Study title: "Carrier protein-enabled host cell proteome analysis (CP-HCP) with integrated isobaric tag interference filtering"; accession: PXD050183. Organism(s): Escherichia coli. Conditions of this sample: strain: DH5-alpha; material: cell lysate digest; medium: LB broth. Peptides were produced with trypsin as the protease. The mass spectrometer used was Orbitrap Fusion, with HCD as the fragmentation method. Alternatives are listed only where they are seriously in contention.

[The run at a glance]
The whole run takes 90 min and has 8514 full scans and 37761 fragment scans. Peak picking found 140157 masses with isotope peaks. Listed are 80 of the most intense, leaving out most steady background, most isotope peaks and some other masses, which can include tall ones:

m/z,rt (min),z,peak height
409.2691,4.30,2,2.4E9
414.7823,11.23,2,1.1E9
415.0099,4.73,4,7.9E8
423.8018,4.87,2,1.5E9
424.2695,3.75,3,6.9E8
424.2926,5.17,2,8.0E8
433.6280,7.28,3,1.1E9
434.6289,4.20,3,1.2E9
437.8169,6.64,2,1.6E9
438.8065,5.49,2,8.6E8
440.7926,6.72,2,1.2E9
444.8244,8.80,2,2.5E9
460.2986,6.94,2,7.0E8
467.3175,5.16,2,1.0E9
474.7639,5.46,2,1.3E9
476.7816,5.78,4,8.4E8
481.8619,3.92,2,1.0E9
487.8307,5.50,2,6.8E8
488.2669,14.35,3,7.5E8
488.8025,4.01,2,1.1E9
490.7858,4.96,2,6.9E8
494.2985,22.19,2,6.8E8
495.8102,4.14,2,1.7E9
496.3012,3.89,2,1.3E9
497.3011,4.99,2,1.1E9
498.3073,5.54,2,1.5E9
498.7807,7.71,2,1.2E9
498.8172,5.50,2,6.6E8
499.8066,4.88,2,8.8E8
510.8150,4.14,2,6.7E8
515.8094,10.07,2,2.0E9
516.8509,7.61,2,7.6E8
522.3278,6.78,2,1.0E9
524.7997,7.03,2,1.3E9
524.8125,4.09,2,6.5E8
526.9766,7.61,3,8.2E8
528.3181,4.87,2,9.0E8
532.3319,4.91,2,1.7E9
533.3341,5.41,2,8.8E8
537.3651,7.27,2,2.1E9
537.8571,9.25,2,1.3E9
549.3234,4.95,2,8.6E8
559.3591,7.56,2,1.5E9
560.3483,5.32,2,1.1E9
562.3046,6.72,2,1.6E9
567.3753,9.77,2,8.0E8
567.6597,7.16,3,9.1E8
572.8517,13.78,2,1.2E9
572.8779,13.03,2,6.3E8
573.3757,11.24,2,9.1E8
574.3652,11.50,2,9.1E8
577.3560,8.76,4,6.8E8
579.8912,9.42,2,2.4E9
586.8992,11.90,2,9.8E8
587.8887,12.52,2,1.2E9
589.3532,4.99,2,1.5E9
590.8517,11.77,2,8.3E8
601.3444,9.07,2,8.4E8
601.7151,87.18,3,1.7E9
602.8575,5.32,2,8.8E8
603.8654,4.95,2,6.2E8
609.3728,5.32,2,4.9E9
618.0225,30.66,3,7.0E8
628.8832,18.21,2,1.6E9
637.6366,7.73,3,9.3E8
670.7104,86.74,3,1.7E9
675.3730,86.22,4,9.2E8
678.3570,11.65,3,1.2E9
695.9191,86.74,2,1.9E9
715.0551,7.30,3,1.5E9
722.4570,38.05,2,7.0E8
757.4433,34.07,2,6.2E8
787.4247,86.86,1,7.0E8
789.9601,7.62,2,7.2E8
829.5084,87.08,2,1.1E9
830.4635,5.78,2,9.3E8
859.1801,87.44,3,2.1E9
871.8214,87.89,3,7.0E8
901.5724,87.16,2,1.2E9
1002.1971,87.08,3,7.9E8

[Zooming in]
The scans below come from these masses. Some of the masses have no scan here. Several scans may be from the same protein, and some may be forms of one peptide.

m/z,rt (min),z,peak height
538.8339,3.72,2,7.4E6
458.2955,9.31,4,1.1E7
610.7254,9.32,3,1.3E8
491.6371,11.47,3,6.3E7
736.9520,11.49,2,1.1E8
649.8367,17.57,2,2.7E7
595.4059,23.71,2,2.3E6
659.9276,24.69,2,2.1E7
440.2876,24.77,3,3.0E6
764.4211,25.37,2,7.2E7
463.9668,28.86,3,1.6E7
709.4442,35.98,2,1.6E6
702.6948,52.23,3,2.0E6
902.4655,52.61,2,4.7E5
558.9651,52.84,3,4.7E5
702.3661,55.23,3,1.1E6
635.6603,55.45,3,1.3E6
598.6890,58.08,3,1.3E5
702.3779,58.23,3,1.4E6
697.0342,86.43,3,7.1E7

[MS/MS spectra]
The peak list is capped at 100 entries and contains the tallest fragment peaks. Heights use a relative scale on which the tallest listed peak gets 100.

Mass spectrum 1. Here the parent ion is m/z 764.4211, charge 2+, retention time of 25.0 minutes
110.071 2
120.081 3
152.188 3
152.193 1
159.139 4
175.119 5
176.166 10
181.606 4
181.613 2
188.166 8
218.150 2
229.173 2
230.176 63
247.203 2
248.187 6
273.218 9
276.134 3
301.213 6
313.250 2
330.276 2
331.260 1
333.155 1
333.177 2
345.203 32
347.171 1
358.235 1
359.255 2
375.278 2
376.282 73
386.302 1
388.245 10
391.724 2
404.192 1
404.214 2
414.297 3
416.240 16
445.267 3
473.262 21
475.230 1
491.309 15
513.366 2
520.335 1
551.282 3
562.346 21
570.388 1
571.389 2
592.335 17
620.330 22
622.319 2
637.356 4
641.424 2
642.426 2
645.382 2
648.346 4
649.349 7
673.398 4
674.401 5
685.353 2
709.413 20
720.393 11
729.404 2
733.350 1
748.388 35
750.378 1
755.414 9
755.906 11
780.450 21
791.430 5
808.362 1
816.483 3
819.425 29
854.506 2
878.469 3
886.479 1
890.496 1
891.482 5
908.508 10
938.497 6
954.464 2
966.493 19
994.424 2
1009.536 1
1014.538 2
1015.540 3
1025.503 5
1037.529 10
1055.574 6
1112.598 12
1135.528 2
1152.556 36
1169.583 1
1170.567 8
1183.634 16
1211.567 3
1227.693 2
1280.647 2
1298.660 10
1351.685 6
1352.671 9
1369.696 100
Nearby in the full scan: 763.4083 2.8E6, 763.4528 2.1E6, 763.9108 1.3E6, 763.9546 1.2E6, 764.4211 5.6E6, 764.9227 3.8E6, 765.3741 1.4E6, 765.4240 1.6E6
Peak labels: 376.282 [y1 +K[TMT6plex]], 491.309 [y2 +D], 562.346 [y3 +A], 709.413 [y4 +F], 780.450 [y5 +A], 908.508 [y6 +Q], 1055.574 [y7 +F], 1112.598 [y8 +G], 1183.634 [y9 +A], 345.203 [b1 +[TMT6plex]-D], 416.240 [b2 +A], 473.262 [b3 +G], 620.330 [b4 +F], 748.388 [b5 +Q], 819.425 [b6 +A], 966.493 [b7 +F], 1037.529 [b8 +A], 1152.556 [b9 +D], 359.255 [y1-NH3], 890.496 [y6-H2O], 891.482 [y6-NH3], 1135.528 [b9-NH3], 388.245 [a2], 445.267 [a3], 592.335 [a4], 720.393 [a5], 791.430 [a6], 938.497 [a7], 1009.536 [a8], 755.414 [prec-H2O 2+], 755.906 [prec-NH3 2+], 276.134 [internal-FQ], 333.155 [internal-GFQ], 347.171 [internal-FQA], 120.081 [immonium F]
Possible identities:
- [TMT6plex]-DAGFQAFADK[TMT6plex], probability 0.99
Protein: Elongation factor Ts (tsf, P0A6P3)

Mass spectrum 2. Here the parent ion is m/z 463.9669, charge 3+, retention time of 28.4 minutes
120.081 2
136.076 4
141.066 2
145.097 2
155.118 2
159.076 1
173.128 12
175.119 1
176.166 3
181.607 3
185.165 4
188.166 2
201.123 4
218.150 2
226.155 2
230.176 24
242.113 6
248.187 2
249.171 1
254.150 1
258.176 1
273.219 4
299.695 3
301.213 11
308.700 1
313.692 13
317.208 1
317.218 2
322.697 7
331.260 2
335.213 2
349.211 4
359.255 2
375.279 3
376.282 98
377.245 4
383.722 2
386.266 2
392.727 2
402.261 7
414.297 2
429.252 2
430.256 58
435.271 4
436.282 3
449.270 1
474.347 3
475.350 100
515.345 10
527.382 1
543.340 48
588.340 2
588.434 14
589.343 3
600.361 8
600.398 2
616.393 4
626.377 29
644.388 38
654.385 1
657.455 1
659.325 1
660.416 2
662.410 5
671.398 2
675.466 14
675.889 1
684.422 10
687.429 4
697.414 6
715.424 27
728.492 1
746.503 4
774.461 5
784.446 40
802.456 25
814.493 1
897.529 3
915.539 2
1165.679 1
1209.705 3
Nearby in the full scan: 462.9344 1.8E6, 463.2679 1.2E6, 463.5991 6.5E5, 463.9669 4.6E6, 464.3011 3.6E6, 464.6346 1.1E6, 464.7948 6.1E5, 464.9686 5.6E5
Peak labels: 376.282 [y1 +K[TMT6plex]], 475.350 [y2 +V], 588.434 [y3 +L], 675.466 [y4 +S], 746.503 [y5 +A], 301.213 [b1 +[TMT6plex]-A], 430.256 [b2 +E], 543.340 [b3 +I], 644.388 [b4 +T], 715.424 [b5 +A], 802.456 [b6 +S], 915.539 [b7 +L], 359.255 [y1-NH3], 657.455 [y4-H2O], 728.492 [y5-H2O], 626.377 [b4-H2O], 697.414 [b5-H2O], 784.446 [b6-H2O], 897.529 [b7-H2O], 273.219 [a1], 402.261 [a2], 515.345 [a3], 616.393 [a4], 687.429 [a5], 774.461 [a6], 141.066 [internal-AS-H2O], 159.076 [internal-AS], 173.128 [internal-SL-CO], 201.123 [internal-SL]
Possible identities:
- [TMT6plex]-AEITASLVK[TMT6plex], probability 0.99
Protein: Elongation factor Ts (tsf, P0A6P3)

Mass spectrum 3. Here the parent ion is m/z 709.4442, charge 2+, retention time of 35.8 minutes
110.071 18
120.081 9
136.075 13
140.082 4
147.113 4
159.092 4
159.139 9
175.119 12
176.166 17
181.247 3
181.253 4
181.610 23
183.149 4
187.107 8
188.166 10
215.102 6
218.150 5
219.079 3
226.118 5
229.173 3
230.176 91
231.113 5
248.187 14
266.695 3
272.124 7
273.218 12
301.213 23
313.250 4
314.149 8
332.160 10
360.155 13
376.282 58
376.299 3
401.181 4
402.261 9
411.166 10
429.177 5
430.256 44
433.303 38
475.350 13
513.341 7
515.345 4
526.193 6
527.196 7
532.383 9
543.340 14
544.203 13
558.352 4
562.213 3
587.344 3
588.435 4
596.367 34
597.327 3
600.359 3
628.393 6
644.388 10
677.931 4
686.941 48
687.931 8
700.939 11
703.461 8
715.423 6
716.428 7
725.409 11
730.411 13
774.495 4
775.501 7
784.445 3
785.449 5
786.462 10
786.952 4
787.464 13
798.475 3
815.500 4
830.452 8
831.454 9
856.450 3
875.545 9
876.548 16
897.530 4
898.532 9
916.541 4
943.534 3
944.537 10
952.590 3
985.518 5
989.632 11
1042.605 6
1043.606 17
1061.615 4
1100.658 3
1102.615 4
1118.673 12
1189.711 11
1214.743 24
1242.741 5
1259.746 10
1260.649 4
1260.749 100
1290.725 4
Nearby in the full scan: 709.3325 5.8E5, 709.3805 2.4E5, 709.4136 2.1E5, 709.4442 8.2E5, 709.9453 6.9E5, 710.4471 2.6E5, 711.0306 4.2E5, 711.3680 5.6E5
Compared with scan 2, the neutral mass is about 27.99 Da heavier. Recurring here: scan 2's b1, b2, b3, b4, b5, y1, y2 and y3. Moved by the same mass: scan 2's b6 to 830.452, b7 to 943.534, y4 to 703.461, y5 to 774.495.
Peak labels: 376.282 [y1 +K[TMT6plex]], 475.350 [y2 +V], 588.435 [y3 +L], 703.461 [y4 +S[Formyl]], 774.495 [y5 +A], 875.545 [y6 +T], 301.213 [b1 +[TMT6plex]-A], 430.256 [b2 +E], 543.340 [b3 +I], 644.388 [b4 +T], 715.423 [b5 +A], 830.452 [b6 +S[Formyl]], 943.534 [b7 +L], 1042.605 [b8 +V], 1100.658 [y8-NH3], 273.218 [a1], 402.261 [a2], 515.345 [a3], 700.939 [prec-NH3 2+]
Possible identities:
- [TMT6plex]-AEITAS[Formyl]LVK[TMT6plex], probability 0.90
Protein: Elongation factor Ts (tsf, P0A6P3)

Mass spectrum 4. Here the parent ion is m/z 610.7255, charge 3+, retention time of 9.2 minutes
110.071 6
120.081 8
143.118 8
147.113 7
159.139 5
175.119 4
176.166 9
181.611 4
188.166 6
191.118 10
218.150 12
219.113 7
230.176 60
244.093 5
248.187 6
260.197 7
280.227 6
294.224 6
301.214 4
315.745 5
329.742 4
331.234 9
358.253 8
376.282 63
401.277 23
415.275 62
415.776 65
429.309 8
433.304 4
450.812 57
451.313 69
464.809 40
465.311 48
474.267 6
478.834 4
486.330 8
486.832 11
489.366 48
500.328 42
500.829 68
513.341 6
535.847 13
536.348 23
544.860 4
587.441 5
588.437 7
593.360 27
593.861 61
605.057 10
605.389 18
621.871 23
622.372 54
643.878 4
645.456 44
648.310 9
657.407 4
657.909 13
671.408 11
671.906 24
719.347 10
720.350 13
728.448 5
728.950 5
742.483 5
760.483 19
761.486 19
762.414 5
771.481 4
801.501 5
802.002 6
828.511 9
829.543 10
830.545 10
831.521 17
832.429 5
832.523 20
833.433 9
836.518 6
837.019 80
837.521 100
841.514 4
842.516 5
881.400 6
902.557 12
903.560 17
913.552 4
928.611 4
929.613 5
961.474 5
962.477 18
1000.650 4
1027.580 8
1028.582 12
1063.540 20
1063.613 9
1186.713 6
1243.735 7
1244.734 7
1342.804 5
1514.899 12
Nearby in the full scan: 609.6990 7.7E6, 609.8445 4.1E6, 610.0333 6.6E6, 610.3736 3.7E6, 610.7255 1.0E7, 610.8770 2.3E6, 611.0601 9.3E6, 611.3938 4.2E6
Peak labels: 376.282 [y1 +K[TMT6plex]], 489.366 [y2 +I], 588.437 [y3 +V], 645.456 [y4 +G], 760.483 [y5 +D], 831.521 [y6 +A], 902.557 [y7 +A], 1243.735 [y11], 622.372 [y11 2+], 587.441 [b1 +[TMT6plex]-K[TMT6plex]], 294.224 [b1 2+], 329.742 [b2 2+ +A], 358.253 [b3 2+ +G], 829.543 [b4 +N], 415.275 [b4 2+], 928.611 [b5 +V], 464.809 [b5 2+], 500.328 [b6 2+ +A], 535.847 [b7 2+ +A], 593.360 [b8 2+ +D], 621.871 [b9 2+ +G], 671.408 [b10 2+ +V], 742.483 [y5-H2O], 605.057 [prec-NH3 3+], 415.776 [b4 2+ iso1], 605.389 [prec-NH3 3+ iso1], 830.545 [b4 iso1], 1244.734 [y11 iso1]
Possible identities:
- [TMT6plex]-K[TMT6plex]AGNVAADGVIK[TMT6plex], probability 0.99
Protein: Elongation factor Ts (tsf, P0A6P3)

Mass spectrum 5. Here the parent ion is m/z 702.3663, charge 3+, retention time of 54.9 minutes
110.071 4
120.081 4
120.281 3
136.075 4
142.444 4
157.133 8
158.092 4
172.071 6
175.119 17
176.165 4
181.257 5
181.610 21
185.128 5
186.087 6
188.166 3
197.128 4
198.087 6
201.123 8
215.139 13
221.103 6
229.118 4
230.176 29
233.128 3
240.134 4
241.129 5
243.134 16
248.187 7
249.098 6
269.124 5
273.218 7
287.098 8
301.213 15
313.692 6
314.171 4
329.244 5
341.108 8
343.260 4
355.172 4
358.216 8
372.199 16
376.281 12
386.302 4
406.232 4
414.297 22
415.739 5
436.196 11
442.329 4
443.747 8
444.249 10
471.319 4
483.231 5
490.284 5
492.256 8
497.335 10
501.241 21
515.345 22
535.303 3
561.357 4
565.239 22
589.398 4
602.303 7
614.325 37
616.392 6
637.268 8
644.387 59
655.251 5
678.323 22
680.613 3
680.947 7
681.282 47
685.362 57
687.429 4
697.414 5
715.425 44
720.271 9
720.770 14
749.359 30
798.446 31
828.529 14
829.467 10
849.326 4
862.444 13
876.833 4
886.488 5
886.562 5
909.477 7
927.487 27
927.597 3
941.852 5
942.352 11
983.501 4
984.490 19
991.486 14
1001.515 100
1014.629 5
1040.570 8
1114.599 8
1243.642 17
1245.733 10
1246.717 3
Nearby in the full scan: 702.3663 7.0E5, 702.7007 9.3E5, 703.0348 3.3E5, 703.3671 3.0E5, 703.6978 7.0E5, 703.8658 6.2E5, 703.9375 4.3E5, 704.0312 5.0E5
Peak labels: 175.119 [y1 +R], 436.196 [y3 +NM[Oxidation]], 565.239 [y4 +E], 678.323 [y5 +I], 749.359 [y6 +A], 862.444 [y7 +L], 991.486 [y8 +E], 602.303 [y16 3+], 301.213 [b1 +[TMT6plex]-A], 414.297 [b2 +L], 515.345 [b3 +T], 644.387 [b4 +E], 715.425 [b5 +A], 829.467 [b6 +N], 886.488 [b7 +G], 1001.515 [b8 +D], 1114.599 [b9 +I], 1243.642 [b10 +E], 158.092 [y1-NH3], 372.199 [y3-CH4SO], 501.241 [y4-CH4SO], 614.325 [y5-CH4SO], 685.362 [y6-CH4SO], 798.446 [y7-CH4SO], 927.487 [y8-CH4SO], 497.335 [b3-H2O], 697.414 [b5-H2O], 983.501 [b8-H2O], 984.490 [b8-NH3], 386.302 [a2], 616.392 [a4], 687.429 [a5], 157.133 [internal-LA-CO], 172.071 [internal-NG], 185.128 [internal-LA], 186.087 [internal-AN], 197.128 [internal-LT-H2O], 201.123 [internal-DI-CO], 215.139 [internal-LT], 229.118 [internal-DI], 243.134 [internal-IE], 287.098 [internal-NGD], 314.171 [internal-ELA]
Possible identities:
- [TMT6plex]-ALTEANGDIELAIENM[Oxidation]R, probability 0.99
Protein: Elongation factor Ts (tsf, P0A6P3)

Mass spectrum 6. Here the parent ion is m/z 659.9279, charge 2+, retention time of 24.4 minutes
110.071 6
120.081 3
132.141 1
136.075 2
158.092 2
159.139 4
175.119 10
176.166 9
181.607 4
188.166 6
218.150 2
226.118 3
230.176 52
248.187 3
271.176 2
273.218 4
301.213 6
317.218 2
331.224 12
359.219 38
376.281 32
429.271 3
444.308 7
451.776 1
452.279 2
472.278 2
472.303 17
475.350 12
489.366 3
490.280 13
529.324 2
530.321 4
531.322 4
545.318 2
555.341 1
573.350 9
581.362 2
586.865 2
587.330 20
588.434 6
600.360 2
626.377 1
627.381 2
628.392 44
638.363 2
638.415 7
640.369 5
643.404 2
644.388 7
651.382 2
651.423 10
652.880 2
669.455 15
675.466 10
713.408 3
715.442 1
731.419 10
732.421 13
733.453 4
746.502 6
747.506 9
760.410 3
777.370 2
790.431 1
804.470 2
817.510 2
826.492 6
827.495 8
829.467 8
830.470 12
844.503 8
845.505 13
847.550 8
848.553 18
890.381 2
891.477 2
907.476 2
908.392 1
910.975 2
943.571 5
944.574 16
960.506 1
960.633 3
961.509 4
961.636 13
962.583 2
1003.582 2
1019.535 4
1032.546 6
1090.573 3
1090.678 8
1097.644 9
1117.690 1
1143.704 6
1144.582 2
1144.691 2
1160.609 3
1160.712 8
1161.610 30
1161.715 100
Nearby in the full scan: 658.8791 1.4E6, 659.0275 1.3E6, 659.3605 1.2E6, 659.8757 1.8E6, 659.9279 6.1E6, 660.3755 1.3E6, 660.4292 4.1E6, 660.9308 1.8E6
Relative to scan 2, the neutral mass is about 71.04 Da lighter. The peaks in common include that scan's y1, y2, y3, y4 and y5. Moved by the same mass: scan 2's b2 to 359.219 (b1 here), b3 to 472.303 (b2 here), b4 to 573.350 (b3 here), b5 to 644.388 (b4 here), b6 to 731.419 (b5 here).
Peak labels: 376.281 [y1 +K[TMT6plex]], 475.350 [y2 +V], 588.434 [y3 +L], 675.466 [y4 +S], 746.502 [y5 +A], 847.550 [y6 +T], 960.633 [y7 +I], 359.219 [b1 +[TMT6plex]-E], 472.303 [b2 +I], 573.350 [b3 +T], 644.388 [b4 +A], 731.419 [b5 +S], 844.503 [b6 +L], 943.571 [b7 +V], 555.341 [b3-H2O], 626.377 [b4-H2O], 713.408 [b5-H2O], 826.492 [b6-H2O], 331.224 [a1], 444.308 [a2], 651.423 [prec-NH3 2+]
Possible identities:
- [TMT6plex]-EITASLVK[TMT6plex], probability 0.99
Protein: Elongation factor Ts (tsf, P0A6P3)

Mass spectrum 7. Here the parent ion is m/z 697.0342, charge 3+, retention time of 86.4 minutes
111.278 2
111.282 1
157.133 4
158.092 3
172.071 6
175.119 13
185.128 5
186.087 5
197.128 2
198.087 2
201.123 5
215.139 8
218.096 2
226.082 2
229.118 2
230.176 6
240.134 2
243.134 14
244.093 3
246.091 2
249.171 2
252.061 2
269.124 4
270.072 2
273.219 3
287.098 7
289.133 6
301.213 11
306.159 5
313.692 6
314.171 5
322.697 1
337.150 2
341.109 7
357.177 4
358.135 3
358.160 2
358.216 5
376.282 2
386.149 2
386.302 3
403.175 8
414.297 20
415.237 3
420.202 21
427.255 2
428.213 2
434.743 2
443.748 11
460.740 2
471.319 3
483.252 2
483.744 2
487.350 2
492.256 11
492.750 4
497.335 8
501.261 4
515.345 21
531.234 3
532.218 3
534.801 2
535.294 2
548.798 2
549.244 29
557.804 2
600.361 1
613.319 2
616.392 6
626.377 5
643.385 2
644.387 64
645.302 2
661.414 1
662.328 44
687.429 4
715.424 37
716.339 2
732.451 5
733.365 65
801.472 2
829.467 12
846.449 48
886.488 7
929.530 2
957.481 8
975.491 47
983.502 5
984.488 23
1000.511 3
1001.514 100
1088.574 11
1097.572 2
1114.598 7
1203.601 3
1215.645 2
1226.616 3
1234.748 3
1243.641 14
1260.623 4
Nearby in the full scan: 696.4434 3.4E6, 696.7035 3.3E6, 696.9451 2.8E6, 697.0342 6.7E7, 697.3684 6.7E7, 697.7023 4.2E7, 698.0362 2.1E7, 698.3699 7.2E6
Compared with scan 5, the neutral mass is about 16.00 Da lighter. The peaks in common include scan 5's b4, b5, b6, b7, b8, b9, b10 and y1. Moved by the same mass: that scan's y3 to 420.202, y4 to 549.244, y5 to 662.328, y6 to 733.365, y7 to 846.449.
Peak labels: 175.119 [y1 +R], 306.159 [y2 +M], 420.202 [y3 +N], 549.244 [y4 +E], 662.328 [y5 +I], 733.365 [y6 +A], 846.449 [y7 +L], 975.491 [y8 +E], 1088.574 [y9 +I], 1203.601 [y10 +D], 1260.623 [y11 +G], 644.387 [b4], 715.424 [b5 +A], 829.467 [b6 +N], 886.488 [b7 +G], 1001.514 [b8 +D], 1114.598 [b9 +I], 1243.641 [b10 +E], 158.092 [y1-NH3], 289.133 [y2-NH3], 403.175 [y3-NH3], 531.234 [y4-H2O], 532.218 [y4-NH3], 645.302 [y5-NH3], 716.339 [y6-NH3], 957.481 [y8-H2O], 626.377 [b4-H2O], 983.502 [b8-H2O], 984.488 [b8-NH3], 1097.572 [b9-NH3], 1226.616 [b10-NH3], 801.472 [a6], 1215.645 [a10], 157.133 [internal-LA-CO], 172.071 [internal-NG], 185.128 [internal-LA], 186.087 [internal-AN], 197.128 [internal-LT-H2O], 201.123 [internal-DI-CO], 215.139 [internal-LT], 218.096 [internal-NM-CO], 226.082 [internal-EN-H2O], 229.118 [internal-DI], 243.134 [internal-IE], 244.093 [internal-EN], 246.091 [internal-NM], 287.098 [internal-NGD], 314.171 [internal-ELA], 357.177 [internal-IEN], 358.135 [internal-ANGD], 358.160 [internal-DIE], 427.255 [internal-IELA], 428.213 [internal-AIEN]
Possible identities:
- [TMT6plex]-ALTEANGDIELAIENMR, probability 0.99
Protein: Elongation factor Ts (tsf, P0A6P3)

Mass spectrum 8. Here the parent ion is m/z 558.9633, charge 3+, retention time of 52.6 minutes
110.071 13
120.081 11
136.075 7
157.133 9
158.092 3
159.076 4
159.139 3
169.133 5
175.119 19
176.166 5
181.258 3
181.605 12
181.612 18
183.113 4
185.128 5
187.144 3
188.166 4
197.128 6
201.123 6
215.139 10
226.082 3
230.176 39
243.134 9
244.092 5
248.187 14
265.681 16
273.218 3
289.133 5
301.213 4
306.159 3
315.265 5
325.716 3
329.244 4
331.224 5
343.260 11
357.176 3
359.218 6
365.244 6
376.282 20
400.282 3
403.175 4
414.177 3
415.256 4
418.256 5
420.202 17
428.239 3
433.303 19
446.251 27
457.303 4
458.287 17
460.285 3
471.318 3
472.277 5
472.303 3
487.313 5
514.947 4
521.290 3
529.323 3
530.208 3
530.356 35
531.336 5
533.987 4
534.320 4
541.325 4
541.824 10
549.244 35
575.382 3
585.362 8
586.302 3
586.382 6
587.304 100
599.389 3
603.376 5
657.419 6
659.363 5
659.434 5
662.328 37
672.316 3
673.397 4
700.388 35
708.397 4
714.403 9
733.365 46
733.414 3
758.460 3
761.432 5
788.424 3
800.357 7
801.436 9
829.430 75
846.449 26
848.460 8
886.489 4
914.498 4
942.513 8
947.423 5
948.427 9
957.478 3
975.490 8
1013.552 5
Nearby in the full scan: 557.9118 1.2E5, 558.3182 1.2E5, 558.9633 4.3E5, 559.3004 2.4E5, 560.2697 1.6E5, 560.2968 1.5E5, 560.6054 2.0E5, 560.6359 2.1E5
Compared with scan 7, the neutral mass is about 414.21 Da lighter. Recurring here: scan 7's y1, y2, y3, y4, y5, y6, y7 and y8. Moved by the same mass: that scan's b7 to 472.277 (b3 here), b8 to 587.304 (b4 here), b9 to 700.388 (b5 here), b10 to 829.430 (b6 here).
Peak labels: 175.119 [y1 +R], 306.159 [y2 +M], 420.202 [y3 +N], 549.244 [y4 +E], 662.328 [y5 +I], 733.365 [y6 +A], 846.449 [y7 +L], 975.490 [y8 +E], 472.277 [b3 +[TMT6plex]-ANG], 587.304 [b4 +D], 700.388 [b5 +I], 829.430 [b6 +E], 942.513 [b7 +L], 1013.552 [b8 +A], 158.092 [y1-NH3], 289.133 [y2-NH3], 403.175 [y3-NH3], 957.478 [y8-H2O], 157.133 [internal-LA-CO], 185.128 [internal-LA], 215.139 [internal-IE-CO], 226.082 [internal-EN-H2O], 243.134 [internal-IE], 244.092 [internal-EN], 357.176 [internal-IEN]
Possible identities:
- [TMT6plex]-ANGDIELAIENMR, probability 0.99
Protein: Elongation factor Ts (tsf, P0A6P3)

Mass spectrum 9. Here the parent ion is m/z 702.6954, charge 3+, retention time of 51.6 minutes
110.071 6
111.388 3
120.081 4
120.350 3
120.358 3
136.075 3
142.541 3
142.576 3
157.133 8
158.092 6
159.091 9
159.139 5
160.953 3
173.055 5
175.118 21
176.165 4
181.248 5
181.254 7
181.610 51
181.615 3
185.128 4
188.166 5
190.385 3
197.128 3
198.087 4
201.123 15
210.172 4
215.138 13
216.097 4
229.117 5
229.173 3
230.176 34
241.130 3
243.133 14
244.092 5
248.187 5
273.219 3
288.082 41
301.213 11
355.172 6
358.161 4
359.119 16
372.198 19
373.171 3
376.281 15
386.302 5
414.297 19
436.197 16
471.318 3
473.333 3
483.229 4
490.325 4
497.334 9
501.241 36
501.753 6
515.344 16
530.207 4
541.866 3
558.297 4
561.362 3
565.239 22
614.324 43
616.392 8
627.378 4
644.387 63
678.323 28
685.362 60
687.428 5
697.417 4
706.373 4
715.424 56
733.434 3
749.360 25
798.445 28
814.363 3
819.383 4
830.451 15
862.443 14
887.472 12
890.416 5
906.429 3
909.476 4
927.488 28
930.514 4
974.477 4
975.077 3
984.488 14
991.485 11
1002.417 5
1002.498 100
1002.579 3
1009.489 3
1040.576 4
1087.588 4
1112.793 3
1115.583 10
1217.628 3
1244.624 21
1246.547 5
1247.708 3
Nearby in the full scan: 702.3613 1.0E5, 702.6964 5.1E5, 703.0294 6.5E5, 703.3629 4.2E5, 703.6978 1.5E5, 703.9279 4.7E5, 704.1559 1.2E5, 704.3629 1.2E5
Compared with scan 5, this peptide measures about 0.99 Da heavier. Shared peaks include scan 5's b5, y1, y3, y4, y5, y6, y7 and y8. Moved by the same mass: that scan's b6 to 830.451, b7 to 887.472, b8 to 1002.498, b9 to 1115.583, b10 to 1244.624.
Peak labels: 175.118 [y1 +R], 436.197 [y3 +NM[Oxidation]], 565.239 [y4 +E], 678.323 [y5 +I], 749.360 [y6 +A], 862.443 [y7 +L], 991.485 [y8 +E], 301.213 [b1 +[TMT6plex]-A], 414.297 [b2 +L], 515.344 [b3 +T], 644.387 [b4 +E], 715.424 [b5 +A], 830.451 [b6 +N[Deamidated]], 887.472 [b7 +G], 1002.498 [b8 +D], 1115.583 [b9 +I], 1244.624 [b10 +E], 158.092 [y1-NH3], 372.198 [y3-CH4SO], 501.241 [y4-CH4SO], 614.324 [y5-CH4SO], 685.362 [y6-CH4SO], 798.445 [y7-CH4SO], 927.488 [y8-CH4SO], 974.477 [y8-NH3], 1040.576 [y9-CH4SO], 497.334 [b3-H2O], 697.417 [b5-H2O], 984.488 [b8-H2O], 386.302 [a2], 616.392 [a4], 687.428 [a5], 1087.588 [a9], 157.133 [internal-LA-CO], 173.055 [internal-N[Deamidated]G], 185.128 [internal-LA], 197.128 [internal-LT-H2O], 201.123 [internal-DI-CO], 215.138 [internal-LT], 216.097 [internal-EN-CO], 229.117 [internal-DI], 243.133 [internal-IE], 244.092 [internal-EN], 288.082 [internal-N[Deamidated]GD], 358.161 [internal-DIE], 359.119 [internal-AN[Deamidated]GD]
Possible identities:
- [TMT6plex]-ALTEAN[Deamidated]GDIELAIENM[Oxidation]R, probability 0.99
Protein: Elongation factor Ts (tsf, P0A6P3)

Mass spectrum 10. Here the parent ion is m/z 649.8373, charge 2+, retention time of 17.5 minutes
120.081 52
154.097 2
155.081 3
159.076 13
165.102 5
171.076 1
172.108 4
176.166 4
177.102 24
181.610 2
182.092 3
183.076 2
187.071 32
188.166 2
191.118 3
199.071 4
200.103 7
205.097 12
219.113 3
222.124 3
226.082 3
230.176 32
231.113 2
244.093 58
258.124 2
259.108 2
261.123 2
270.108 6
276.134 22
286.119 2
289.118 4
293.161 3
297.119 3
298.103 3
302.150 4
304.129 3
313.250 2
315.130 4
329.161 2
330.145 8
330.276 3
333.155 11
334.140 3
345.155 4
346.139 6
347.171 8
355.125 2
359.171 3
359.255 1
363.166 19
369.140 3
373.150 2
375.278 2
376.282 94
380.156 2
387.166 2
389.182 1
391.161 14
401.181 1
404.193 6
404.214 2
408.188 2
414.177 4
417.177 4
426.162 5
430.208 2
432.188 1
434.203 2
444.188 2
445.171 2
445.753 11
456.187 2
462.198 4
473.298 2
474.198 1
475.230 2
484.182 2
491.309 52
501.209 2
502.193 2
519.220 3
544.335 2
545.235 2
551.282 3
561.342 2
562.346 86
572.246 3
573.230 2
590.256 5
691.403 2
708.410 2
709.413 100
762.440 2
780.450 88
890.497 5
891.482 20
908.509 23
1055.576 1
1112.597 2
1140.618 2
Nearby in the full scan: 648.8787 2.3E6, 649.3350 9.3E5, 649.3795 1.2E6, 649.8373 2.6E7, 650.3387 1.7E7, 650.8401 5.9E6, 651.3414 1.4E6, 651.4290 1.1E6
Relative to scan 1, this peptide measures about 229.17 Da lighter. Shared peaks include that scan's y1, y2, y3, y4, y5, y6, y7 and y8. Moved by the same mass: that scan's b2 to 187.071, b3 to 244.093, b4 to 391.161, b5 to 519.220, b6 to 590.256.
Peak labels: 376.282 [y1 +K[TMT6plex]], 491.309 [y2 +D], 562.346 [y3 +A], 709.413 [y4 +F], 780.450 [y5 +A], 908.509 [y6 +Q], 1055.576 [y7 +F], 1112.597 [y8 +G], 187.071 [b2 +DA], 244.093 [b3 +G], 391.161 [b4 +F], 519.220 [b5 +Q], 590.256 [b6 +A], 359.255 [y1-NH3], 473.298 [y2-H2O], 544.335 [y3-H2O], 691.403 [y4-H2O], 762.440 [y5-H2O], 890.497 [y6-H2O], 891.482 [y6-NH3], 445.753 [y6-H2O 2+], 226.082 [b3-H2O], 373.150 [b4-H2O], 501.209 [b5-H2O], 502.193 [b5-NH3], 572.246 [b6-H2O], 573.230 [b6-NH3], 159.076 [a2], 363.166 [a4], 172.108 [internal-QA-CO], 177.102 [internal-GF-CO], 191.118 [internal-AF-CO], 200.103 [internal-QA], 205.097 [internal-GF], 219.113 [internal-AF], 276.134 [internal-FQ], 333.155 [internal-GFQ], 334.140 [internal-FAD], 347.171 [internal-FQA], 404.193 [internal-AGFQ], 120.081 [immonium F]
Possible identities:
- DAGFQAFADK[TMT6plex], probability 0.99
Protein: Elongation factor Ts (tsf, P0A6P3)

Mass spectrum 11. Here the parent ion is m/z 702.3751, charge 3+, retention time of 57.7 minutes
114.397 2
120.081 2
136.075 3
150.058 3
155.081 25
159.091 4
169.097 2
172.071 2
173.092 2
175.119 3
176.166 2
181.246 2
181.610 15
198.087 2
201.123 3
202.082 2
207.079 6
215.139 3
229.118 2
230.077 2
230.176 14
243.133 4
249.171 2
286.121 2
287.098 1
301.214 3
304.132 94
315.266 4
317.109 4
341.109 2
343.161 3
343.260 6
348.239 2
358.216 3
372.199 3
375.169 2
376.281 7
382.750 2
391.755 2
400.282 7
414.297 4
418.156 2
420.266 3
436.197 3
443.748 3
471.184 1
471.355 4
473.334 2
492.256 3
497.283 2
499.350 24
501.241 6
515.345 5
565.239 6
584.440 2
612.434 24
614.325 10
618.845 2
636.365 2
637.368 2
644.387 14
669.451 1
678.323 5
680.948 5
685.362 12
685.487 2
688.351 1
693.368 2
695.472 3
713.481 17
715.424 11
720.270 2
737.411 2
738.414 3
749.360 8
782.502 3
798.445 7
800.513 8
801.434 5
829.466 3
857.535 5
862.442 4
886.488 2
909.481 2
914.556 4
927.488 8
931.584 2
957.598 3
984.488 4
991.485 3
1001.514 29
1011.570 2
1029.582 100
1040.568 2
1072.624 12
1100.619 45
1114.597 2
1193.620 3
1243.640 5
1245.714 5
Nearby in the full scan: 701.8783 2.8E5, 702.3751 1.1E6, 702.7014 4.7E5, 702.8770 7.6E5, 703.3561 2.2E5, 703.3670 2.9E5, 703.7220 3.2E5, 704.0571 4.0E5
Same precursor as scan 5, but 3 min later. Shared peaks include that scan's b10, y1, y3, y4, y5, y6, y7 and y8.
Peak labels: 175.119 [y1 +R], 436.197 [y3 +NM[Oxidation]], 565.239 [y4 +E], 678.323 [y5 +I], 749.360 [y6 +A], 862.442 [y7 +L], 991.485 [y8 +E], 414.297 [b2 +[TMT6plex]-AL], 515.345 [b3 +T], 644.387 [b4 +E], 715.424 [b5 +A], 829.466 [b6 +N], 886.488 [b7 +G], 1001.514 [b8 +D], 1114.597 [b9 +I], 1243.640 [b10 +E], 372.199 [y3-CH4SO], 501.241 [y4-CH4SO], 614.325 [y5-CH4SO], 685.362 [y6-CH4SO], 798.445 [y7-CH4SO], 927.488 [y8-CH4SO], 984.488 [b8-NH3]
Possible identities:
- [TMT6plex]-ALTEANGDIELAIENM[Oxidation]R, probability 0.90
Protein: Elongation factor Ts (tsf, P0A6P3)

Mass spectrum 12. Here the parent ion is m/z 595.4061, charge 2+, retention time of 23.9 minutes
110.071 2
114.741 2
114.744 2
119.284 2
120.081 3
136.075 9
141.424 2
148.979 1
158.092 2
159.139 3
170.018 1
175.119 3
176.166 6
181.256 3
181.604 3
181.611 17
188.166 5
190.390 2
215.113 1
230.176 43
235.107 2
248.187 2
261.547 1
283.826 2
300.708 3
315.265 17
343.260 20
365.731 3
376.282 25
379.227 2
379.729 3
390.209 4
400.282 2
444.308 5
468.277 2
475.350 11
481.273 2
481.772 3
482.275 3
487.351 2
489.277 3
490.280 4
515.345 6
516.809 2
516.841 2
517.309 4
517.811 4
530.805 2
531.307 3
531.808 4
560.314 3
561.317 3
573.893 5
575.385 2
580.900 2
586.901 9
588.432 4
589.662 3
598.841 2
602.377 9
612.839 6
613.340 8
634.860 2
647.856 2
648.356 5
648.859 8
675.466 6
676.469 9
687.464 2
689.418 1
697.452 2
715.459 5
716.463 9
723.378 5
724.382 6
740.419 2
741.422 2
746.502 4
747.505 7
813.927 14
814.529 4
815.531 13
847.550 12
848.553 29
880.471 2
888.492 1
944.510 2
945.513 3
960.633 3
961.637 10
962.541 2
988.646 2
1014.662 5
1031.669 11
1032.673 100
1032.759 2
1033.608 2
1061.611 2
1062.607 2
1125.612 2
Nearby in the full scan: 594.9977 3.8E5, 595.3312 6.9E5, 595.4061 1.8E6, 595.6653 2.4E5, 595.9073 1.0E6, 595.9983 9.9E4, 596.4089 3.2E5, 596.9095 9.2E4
Compared with scan 6, this peptide measures about 129.04 Da lighter. The peaks in common include that scan's y1, y2, y3, y4, y5 and y6. Moved by the same mass: scan 6's b2 to 343.260 (b1 here), b3 to 444.308 (b2 here), b4 to 515.345 (b3 here), b5 to 602.377 (b4 here), b6 to 715.459 (b5 here).
Peak labels: 376.282 [y1 +K[TMT6plex]], 475.350 [y2 +V], 588.432 [y3 +L], 675.466 [y4 +S], 746.502 [y5 +A], 847.550 [y6 +T], 343.260 [b1 +[TMT6plex]-I], 444.308 [b2 +T], 515.345 [b3 +A], 602.377 [b4 +S], 715.459 [b5 +L], 814.529 [b6 +V], 697.452 [b5-H2O], 315.265 [a1], 487.351 [a3], 687.464 [a5], 586.901 [prec-NH3 2+]
Possible identities:
- [TMT6plex]-ITASLVK[TMT6plex], probability 0.99
Protein: Elongation factor Ts (tsf, P0A6P3)

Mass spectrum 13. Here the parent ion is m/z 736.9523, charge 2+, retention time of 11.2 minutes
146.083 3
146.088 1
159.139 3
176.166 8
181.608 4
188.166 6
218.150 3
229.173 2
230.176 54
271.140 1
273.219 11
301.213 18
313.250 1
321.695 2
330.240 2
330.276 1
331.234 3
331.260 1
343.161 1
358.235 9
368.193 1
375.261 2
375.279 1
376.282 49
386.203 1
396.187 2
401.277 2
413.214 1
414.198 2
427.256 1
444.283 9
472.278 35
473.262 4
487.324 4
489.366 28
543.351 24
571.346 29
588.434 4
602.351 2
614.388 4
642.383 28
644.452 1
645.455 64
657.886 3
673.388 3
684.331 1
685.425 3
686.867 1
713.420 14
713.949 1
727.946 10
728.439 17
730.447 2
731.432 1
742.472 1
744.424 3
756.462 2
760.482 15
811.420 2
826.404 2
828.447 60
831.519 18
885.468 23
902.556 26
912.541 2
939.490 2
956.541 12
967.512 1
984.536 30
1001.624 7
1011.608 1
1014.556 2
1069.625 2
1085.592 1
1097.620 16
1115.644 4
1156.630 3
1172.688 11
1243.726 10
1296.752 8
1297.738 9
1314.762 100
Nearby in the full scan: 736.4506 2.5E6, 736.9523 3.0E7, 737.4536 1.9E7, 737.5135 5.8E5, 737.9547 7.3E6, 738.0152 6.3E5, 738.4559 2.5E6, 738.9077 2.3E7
Against scan 4, the neutral mass is about 357.26 Da lighter. The peaks in common include that scan's y1, y2, y3, y4, y5, y6 and y7. Moved by the same mass: scan 4's b4 to 472.278 (b3 here), b5 to 571.346 (b4 here).
Peak labels: 376.282 [y1 +K[TMT6plex]], 489.366 [y2 +I], 588.434 [y3 +V], 645.455 [y4 +G], 760.482 [y5 +D], 831.519 [y6 +A], 902.556 [y7 +A], 1001.624 [y8 +V], 1172.688 [y10 +GN], 301.213 [b1 +[TMT6plex]-A], 358.235 [b2 +G], 472.278 [b3 +N], 571.346 [b4 +V], 642.383 [b5 +A], 713.420 [b6 +A], 828.447 [b7 +D], 885.468 [b8 +G], 984.536 [b9 +V], 1097.620 [b10 +I], 742.472 [y5-H2O], 811.420 [b7-NH3], 967.512 [b9-NH3], 273.219 [a1], 330.240 [a2], 444.283 [a3], 543.351 [a4], 614.388 [a5], 685.425 [a6], 956.541 [a9], 1069.625 [a10], 727.946 [prec-H2O 2+], 728.439 [prec-NH3 2+], 271.140 [internal-GNV], 343.161 [internal-ADGV]
Possible identities:
- [TMT6plex]-AGNVAADGVIK[TMT6plex], probability 0.99
Protein: Elongation factor Ts (tsf, P0A6P3)

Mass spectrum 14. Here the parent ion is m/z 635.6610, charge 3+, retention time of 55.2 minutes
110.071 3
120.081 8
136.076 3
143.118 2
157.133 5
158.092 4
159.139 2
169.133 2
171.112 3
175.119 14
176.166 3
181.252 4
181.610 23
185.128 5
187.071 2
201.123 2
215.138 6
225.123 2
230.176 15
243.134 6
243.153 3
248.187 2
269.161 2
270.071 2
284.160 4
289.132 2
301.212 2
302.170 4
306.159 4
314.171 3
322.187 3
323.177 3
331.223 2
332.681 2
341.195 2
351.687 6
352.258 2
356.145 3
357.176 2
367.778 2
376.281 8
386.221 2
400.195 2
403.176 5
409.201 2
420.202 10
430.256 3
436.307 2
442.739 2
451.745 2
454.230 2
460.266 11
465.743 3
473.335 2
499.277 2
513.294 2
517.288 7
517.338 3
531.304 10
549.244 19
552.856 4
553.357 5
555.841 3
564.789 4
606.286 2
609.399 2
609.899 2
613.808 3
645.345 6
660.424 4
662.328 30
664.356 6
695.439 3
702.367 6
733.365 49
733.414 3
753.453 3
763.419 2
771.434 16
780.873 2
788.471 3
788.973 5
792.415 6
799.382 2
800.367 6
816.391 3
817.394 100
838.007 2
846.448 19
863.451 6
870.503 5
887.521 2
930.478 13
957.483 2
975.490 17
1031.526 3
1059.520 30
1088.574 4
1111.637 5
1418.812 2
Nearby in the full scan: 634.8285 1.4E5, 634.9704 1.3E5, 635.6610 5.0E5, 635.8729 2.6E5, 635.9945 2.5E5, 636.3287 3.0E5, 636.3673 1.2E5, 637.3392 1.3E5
Against scan 7, the neutral mass is about 184.12 Da lighter. The peaks in common include that scan's y2, y3, y4, y5, y6, y7, y8 and y9. Shifted by that mass: scan 7's b5 to 531.304 (b3 here), b6 to 645.345 (b4 here), b7 to 702.367 (b5 here), b8 to 817.394 (b6 here), b9 to 930.478 (b7 here).
Peak labels: 175.119 [y1 +R], 306.159 [y2 +M], 420.202 [y3 +N], 549.244 [y4 +E], 662.328 [y5 +I], 733.365 [y6 +A], 846.448 [y7 +L], 975.490 [y8 +E], 1088.574 [y9 +I], 531.304 [b3 +[TMT6plex]-TEA], 645.345 [b4 +N], 702.367 [b5 +G], 817.394 [b6 +D], 930.478 [b7 +I], 1059.520 [b8 +E], 158.092 [y1-NH3], 289.132 [y2-NH3], 403.176 [y3-NH3], 957.483 [y8-H2O], 799.382 [b6-H2O], 800.367 [b6-NH3], 1031.526 [a8], 157.133 [internal-LA-CO], 185.128 [internal-LA], 215.138 [internal-IE-CO], 225.123 [internal-IE-H2O], 243.134 [internal-IE], 314.171 [internal-ELA], 357.176 [internal-IEN]
Possible identities:
- [TMT6plex]-TEANGDIELAIENMR, probability 0.99
Protein: Elongation factor Ts (tsf, P0A6P3)

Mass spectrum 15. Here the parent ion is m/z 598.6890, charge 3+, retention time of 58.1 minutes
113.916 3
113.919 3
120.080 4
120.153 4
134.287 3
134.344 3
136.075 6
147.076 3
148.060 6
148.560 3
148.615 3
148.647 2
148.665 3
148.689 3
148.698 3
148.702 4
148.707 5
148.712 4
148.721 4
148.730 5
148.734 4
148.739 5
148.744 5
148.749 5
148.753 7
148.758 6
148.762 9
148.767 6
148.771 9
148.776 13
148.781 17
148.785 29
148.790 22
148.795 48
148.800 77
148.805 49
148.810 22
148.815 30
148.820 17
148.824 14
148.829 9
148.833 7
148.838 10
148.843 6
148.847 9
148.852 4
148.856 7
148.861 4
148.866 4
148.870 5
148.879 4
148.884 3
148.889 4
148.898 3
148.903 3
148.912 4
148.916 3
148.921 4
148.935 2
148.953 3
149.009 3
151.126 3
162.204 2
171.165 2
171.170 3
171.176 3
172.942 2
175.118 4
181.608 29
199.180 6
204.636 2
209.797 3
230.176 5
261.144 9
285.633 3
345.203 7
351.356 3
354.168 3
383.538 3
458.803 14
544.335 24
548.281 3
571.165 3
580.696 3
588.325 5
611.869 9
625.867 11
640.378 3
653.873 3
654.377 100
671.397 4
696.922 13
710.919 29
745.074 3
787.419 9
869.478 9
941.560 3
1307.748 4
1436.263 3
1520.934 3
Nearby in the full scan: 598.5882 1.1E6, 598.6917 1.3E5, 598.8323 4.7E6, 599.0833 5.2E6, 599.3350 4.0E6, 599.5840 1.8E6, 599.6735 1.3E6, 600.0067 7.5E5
Peak labels: 148.060 [y1 +E], 261.144 [y2 +L], 544.335 [y5 +GII], 458.803 [b4 2+], 625.867 [b7 2+ +GNY], 1307.748 [b8 +G], 654.377 [b8 2+], 710.919 [b9 2+ +I], 136.075 [immonium Y]
Possible identities:
- [TMT6plex]-TK[TMT6plex]IDGNYGIILE, probability 0.98
Protein: Elongation factor Ts (tsf, P0A6P3)

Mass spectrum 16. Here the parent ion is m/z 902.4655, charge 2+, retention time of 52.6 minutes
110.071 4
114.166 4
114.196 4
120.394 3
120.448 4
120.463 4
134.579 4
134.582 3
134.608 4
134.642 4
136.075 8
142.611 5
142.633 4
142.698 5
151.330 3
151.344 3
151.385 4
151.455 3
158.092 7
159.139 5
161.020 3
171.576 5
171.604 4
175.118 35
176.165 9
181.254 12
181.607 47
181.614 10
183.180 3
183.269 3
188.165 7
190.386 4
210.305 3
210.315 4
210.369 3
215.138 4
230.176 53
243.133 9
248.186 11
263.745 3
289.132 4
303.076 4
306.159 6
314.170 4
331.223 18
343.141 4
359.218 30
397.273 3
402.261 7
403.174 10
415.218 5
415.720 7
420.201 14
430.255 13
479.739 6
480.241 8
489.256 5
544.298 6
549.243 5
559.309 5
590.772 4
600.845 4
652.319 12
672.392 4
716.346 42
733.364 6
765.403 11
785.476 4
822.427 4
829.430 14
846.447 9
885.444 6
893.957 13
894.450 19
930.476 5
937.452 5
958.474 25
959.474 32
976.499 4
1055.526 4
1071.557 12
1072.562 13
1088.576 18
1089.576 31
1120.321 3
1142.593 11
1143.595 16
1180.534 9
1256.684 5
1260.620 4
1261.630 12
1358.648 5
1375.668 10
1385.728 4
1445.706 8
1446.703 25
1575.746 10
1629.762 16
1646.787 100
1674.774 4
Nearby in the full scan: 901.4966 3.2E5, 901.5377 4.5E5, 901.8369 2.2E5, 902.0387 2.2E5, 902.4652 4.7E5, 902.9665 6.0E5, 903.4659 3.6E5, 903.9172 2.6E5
Against scan 14, this peptide measures about 101.04 Da lighter. Recurring here: that scan's y1, y2, y3, y4, y6, y7 and y9. Shifted by that mass: scan 14's b3 to 430.255 (b2 here), b4 to 544.298 (b3 here), b6 to 716.346 (b5 here), b7 to 829.430 (b6 here), b8 to 958.474 (b7 here).
Peak labels: 175.118 [y1 +R], 306.159 [y2 +M], 420.201 [y3 +N], 549.243 [y4 +E], 733.364 [y6 +AI], 846.447 [y7 +L], 1088.576 [y9 +IE], 1260.620 [y11 +GD], 1445.706 [y13 +AN], 359.218 [b1 +[TMT6plex]-E], 430.255 [b2 +A], 544.298 [b3 +N], 716.346 [b5 +GD], 829.430 [b6 +I], 958.474 [b7 +E], 1071.557 [b8 +L], 1142.593 [b9 +A], 158.092 [y1-NH3], 289.132 [y2-NH3], 403.174 [y3-NH3], 415.218 [y7-NH3 2+], 479.739 [y8-NH3 2+], 331.223 [a1], 402.261 [a2], 930.476 [a7], 893.957 [prec-NH3 2+], 314.170 [internal-ELA], 1072.562 [b8 iso1]
Possible identities:
- [TMT6plex]-EANGDIELAIENMR, probability 0.99
Protein: Elongation factor Ts (tsf, P0A6P3)

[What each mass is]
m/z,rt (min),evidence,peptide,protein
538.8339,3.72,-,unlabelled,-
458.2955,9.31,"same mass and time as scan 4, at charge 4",[TMT6plex]-K[TMT6plex]AGNVAADGVIK[TMT6plex],tsf
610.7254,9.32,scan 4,[TMT6plex]-K[TMT6plex]AGNVAADGVIK[TMT6plex],tsf
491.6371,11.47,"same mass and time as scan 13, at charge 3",[TMT6plex]-AGNVAADGVIK[TMT6plex],tsf
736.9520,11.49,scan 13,[TMT6plex]-AGNVAADGVIK[TMT6plex],tsf
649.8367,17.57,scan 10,DAGFQAFADK[TMT6plex],tsf
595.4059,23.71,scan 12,[TMT6plex]-ITASLVK[TMT6plex],tsf
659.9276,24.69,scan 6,[TMT6plex]-EITASLVK[TMT6plex],tsf
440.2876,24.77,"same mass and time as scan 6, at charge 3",[TMT6plex]-EITASLVK[TMT6plex],tsf
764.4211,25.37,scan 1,[TMT6plex]-DAGFQAFADK[TMT6plex],tsf
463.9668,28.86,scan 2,[TMT6plex]-AEITASLVK[TMT6plex],tsf
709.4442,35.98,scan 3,[TMT6plex]-AEITAS[Formyl]LVK[TMT6plex],tsf
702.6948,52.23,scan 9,[TMT6plex]-ALTEAN[Deamidated]GDIELAIENM[Oxidation]R,tsf
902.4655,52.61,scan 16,[TMT6plex]-EANGDIELAIENMR,tsf
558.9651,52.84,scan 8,[TMT6plex]-ANGDIELAIENMR,tsf
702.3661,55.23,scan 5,[TMT6plex]-ALTEANGDIELAIENM[Oxidation]R,tsf
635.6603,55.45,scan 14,[TMT6plex]-TEANGDIELAIENMR,tsf
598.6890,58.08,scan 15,[TMT6plex]-TK[TMT6plex]IDGNYGIILE,tsf
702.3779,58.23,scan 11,[TMT6plex]-ALTEANGDIELAIENM[Oxidation]R,tsf
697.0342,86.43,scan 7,[TMT6plex]-ALTEANGDIELAIENMR,tsf

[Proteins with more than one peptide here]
- Scans 1, 2, 3, 4, 5, 6, 7, 8, 9, 10, 11, 12, 13, 14, 15 and 16: 11 peptides of Elongation factor Ts (tsf, P0A6P3). These scans cover residues 2-10, 26-42, 52-75 and 86-95 of its 283 residues.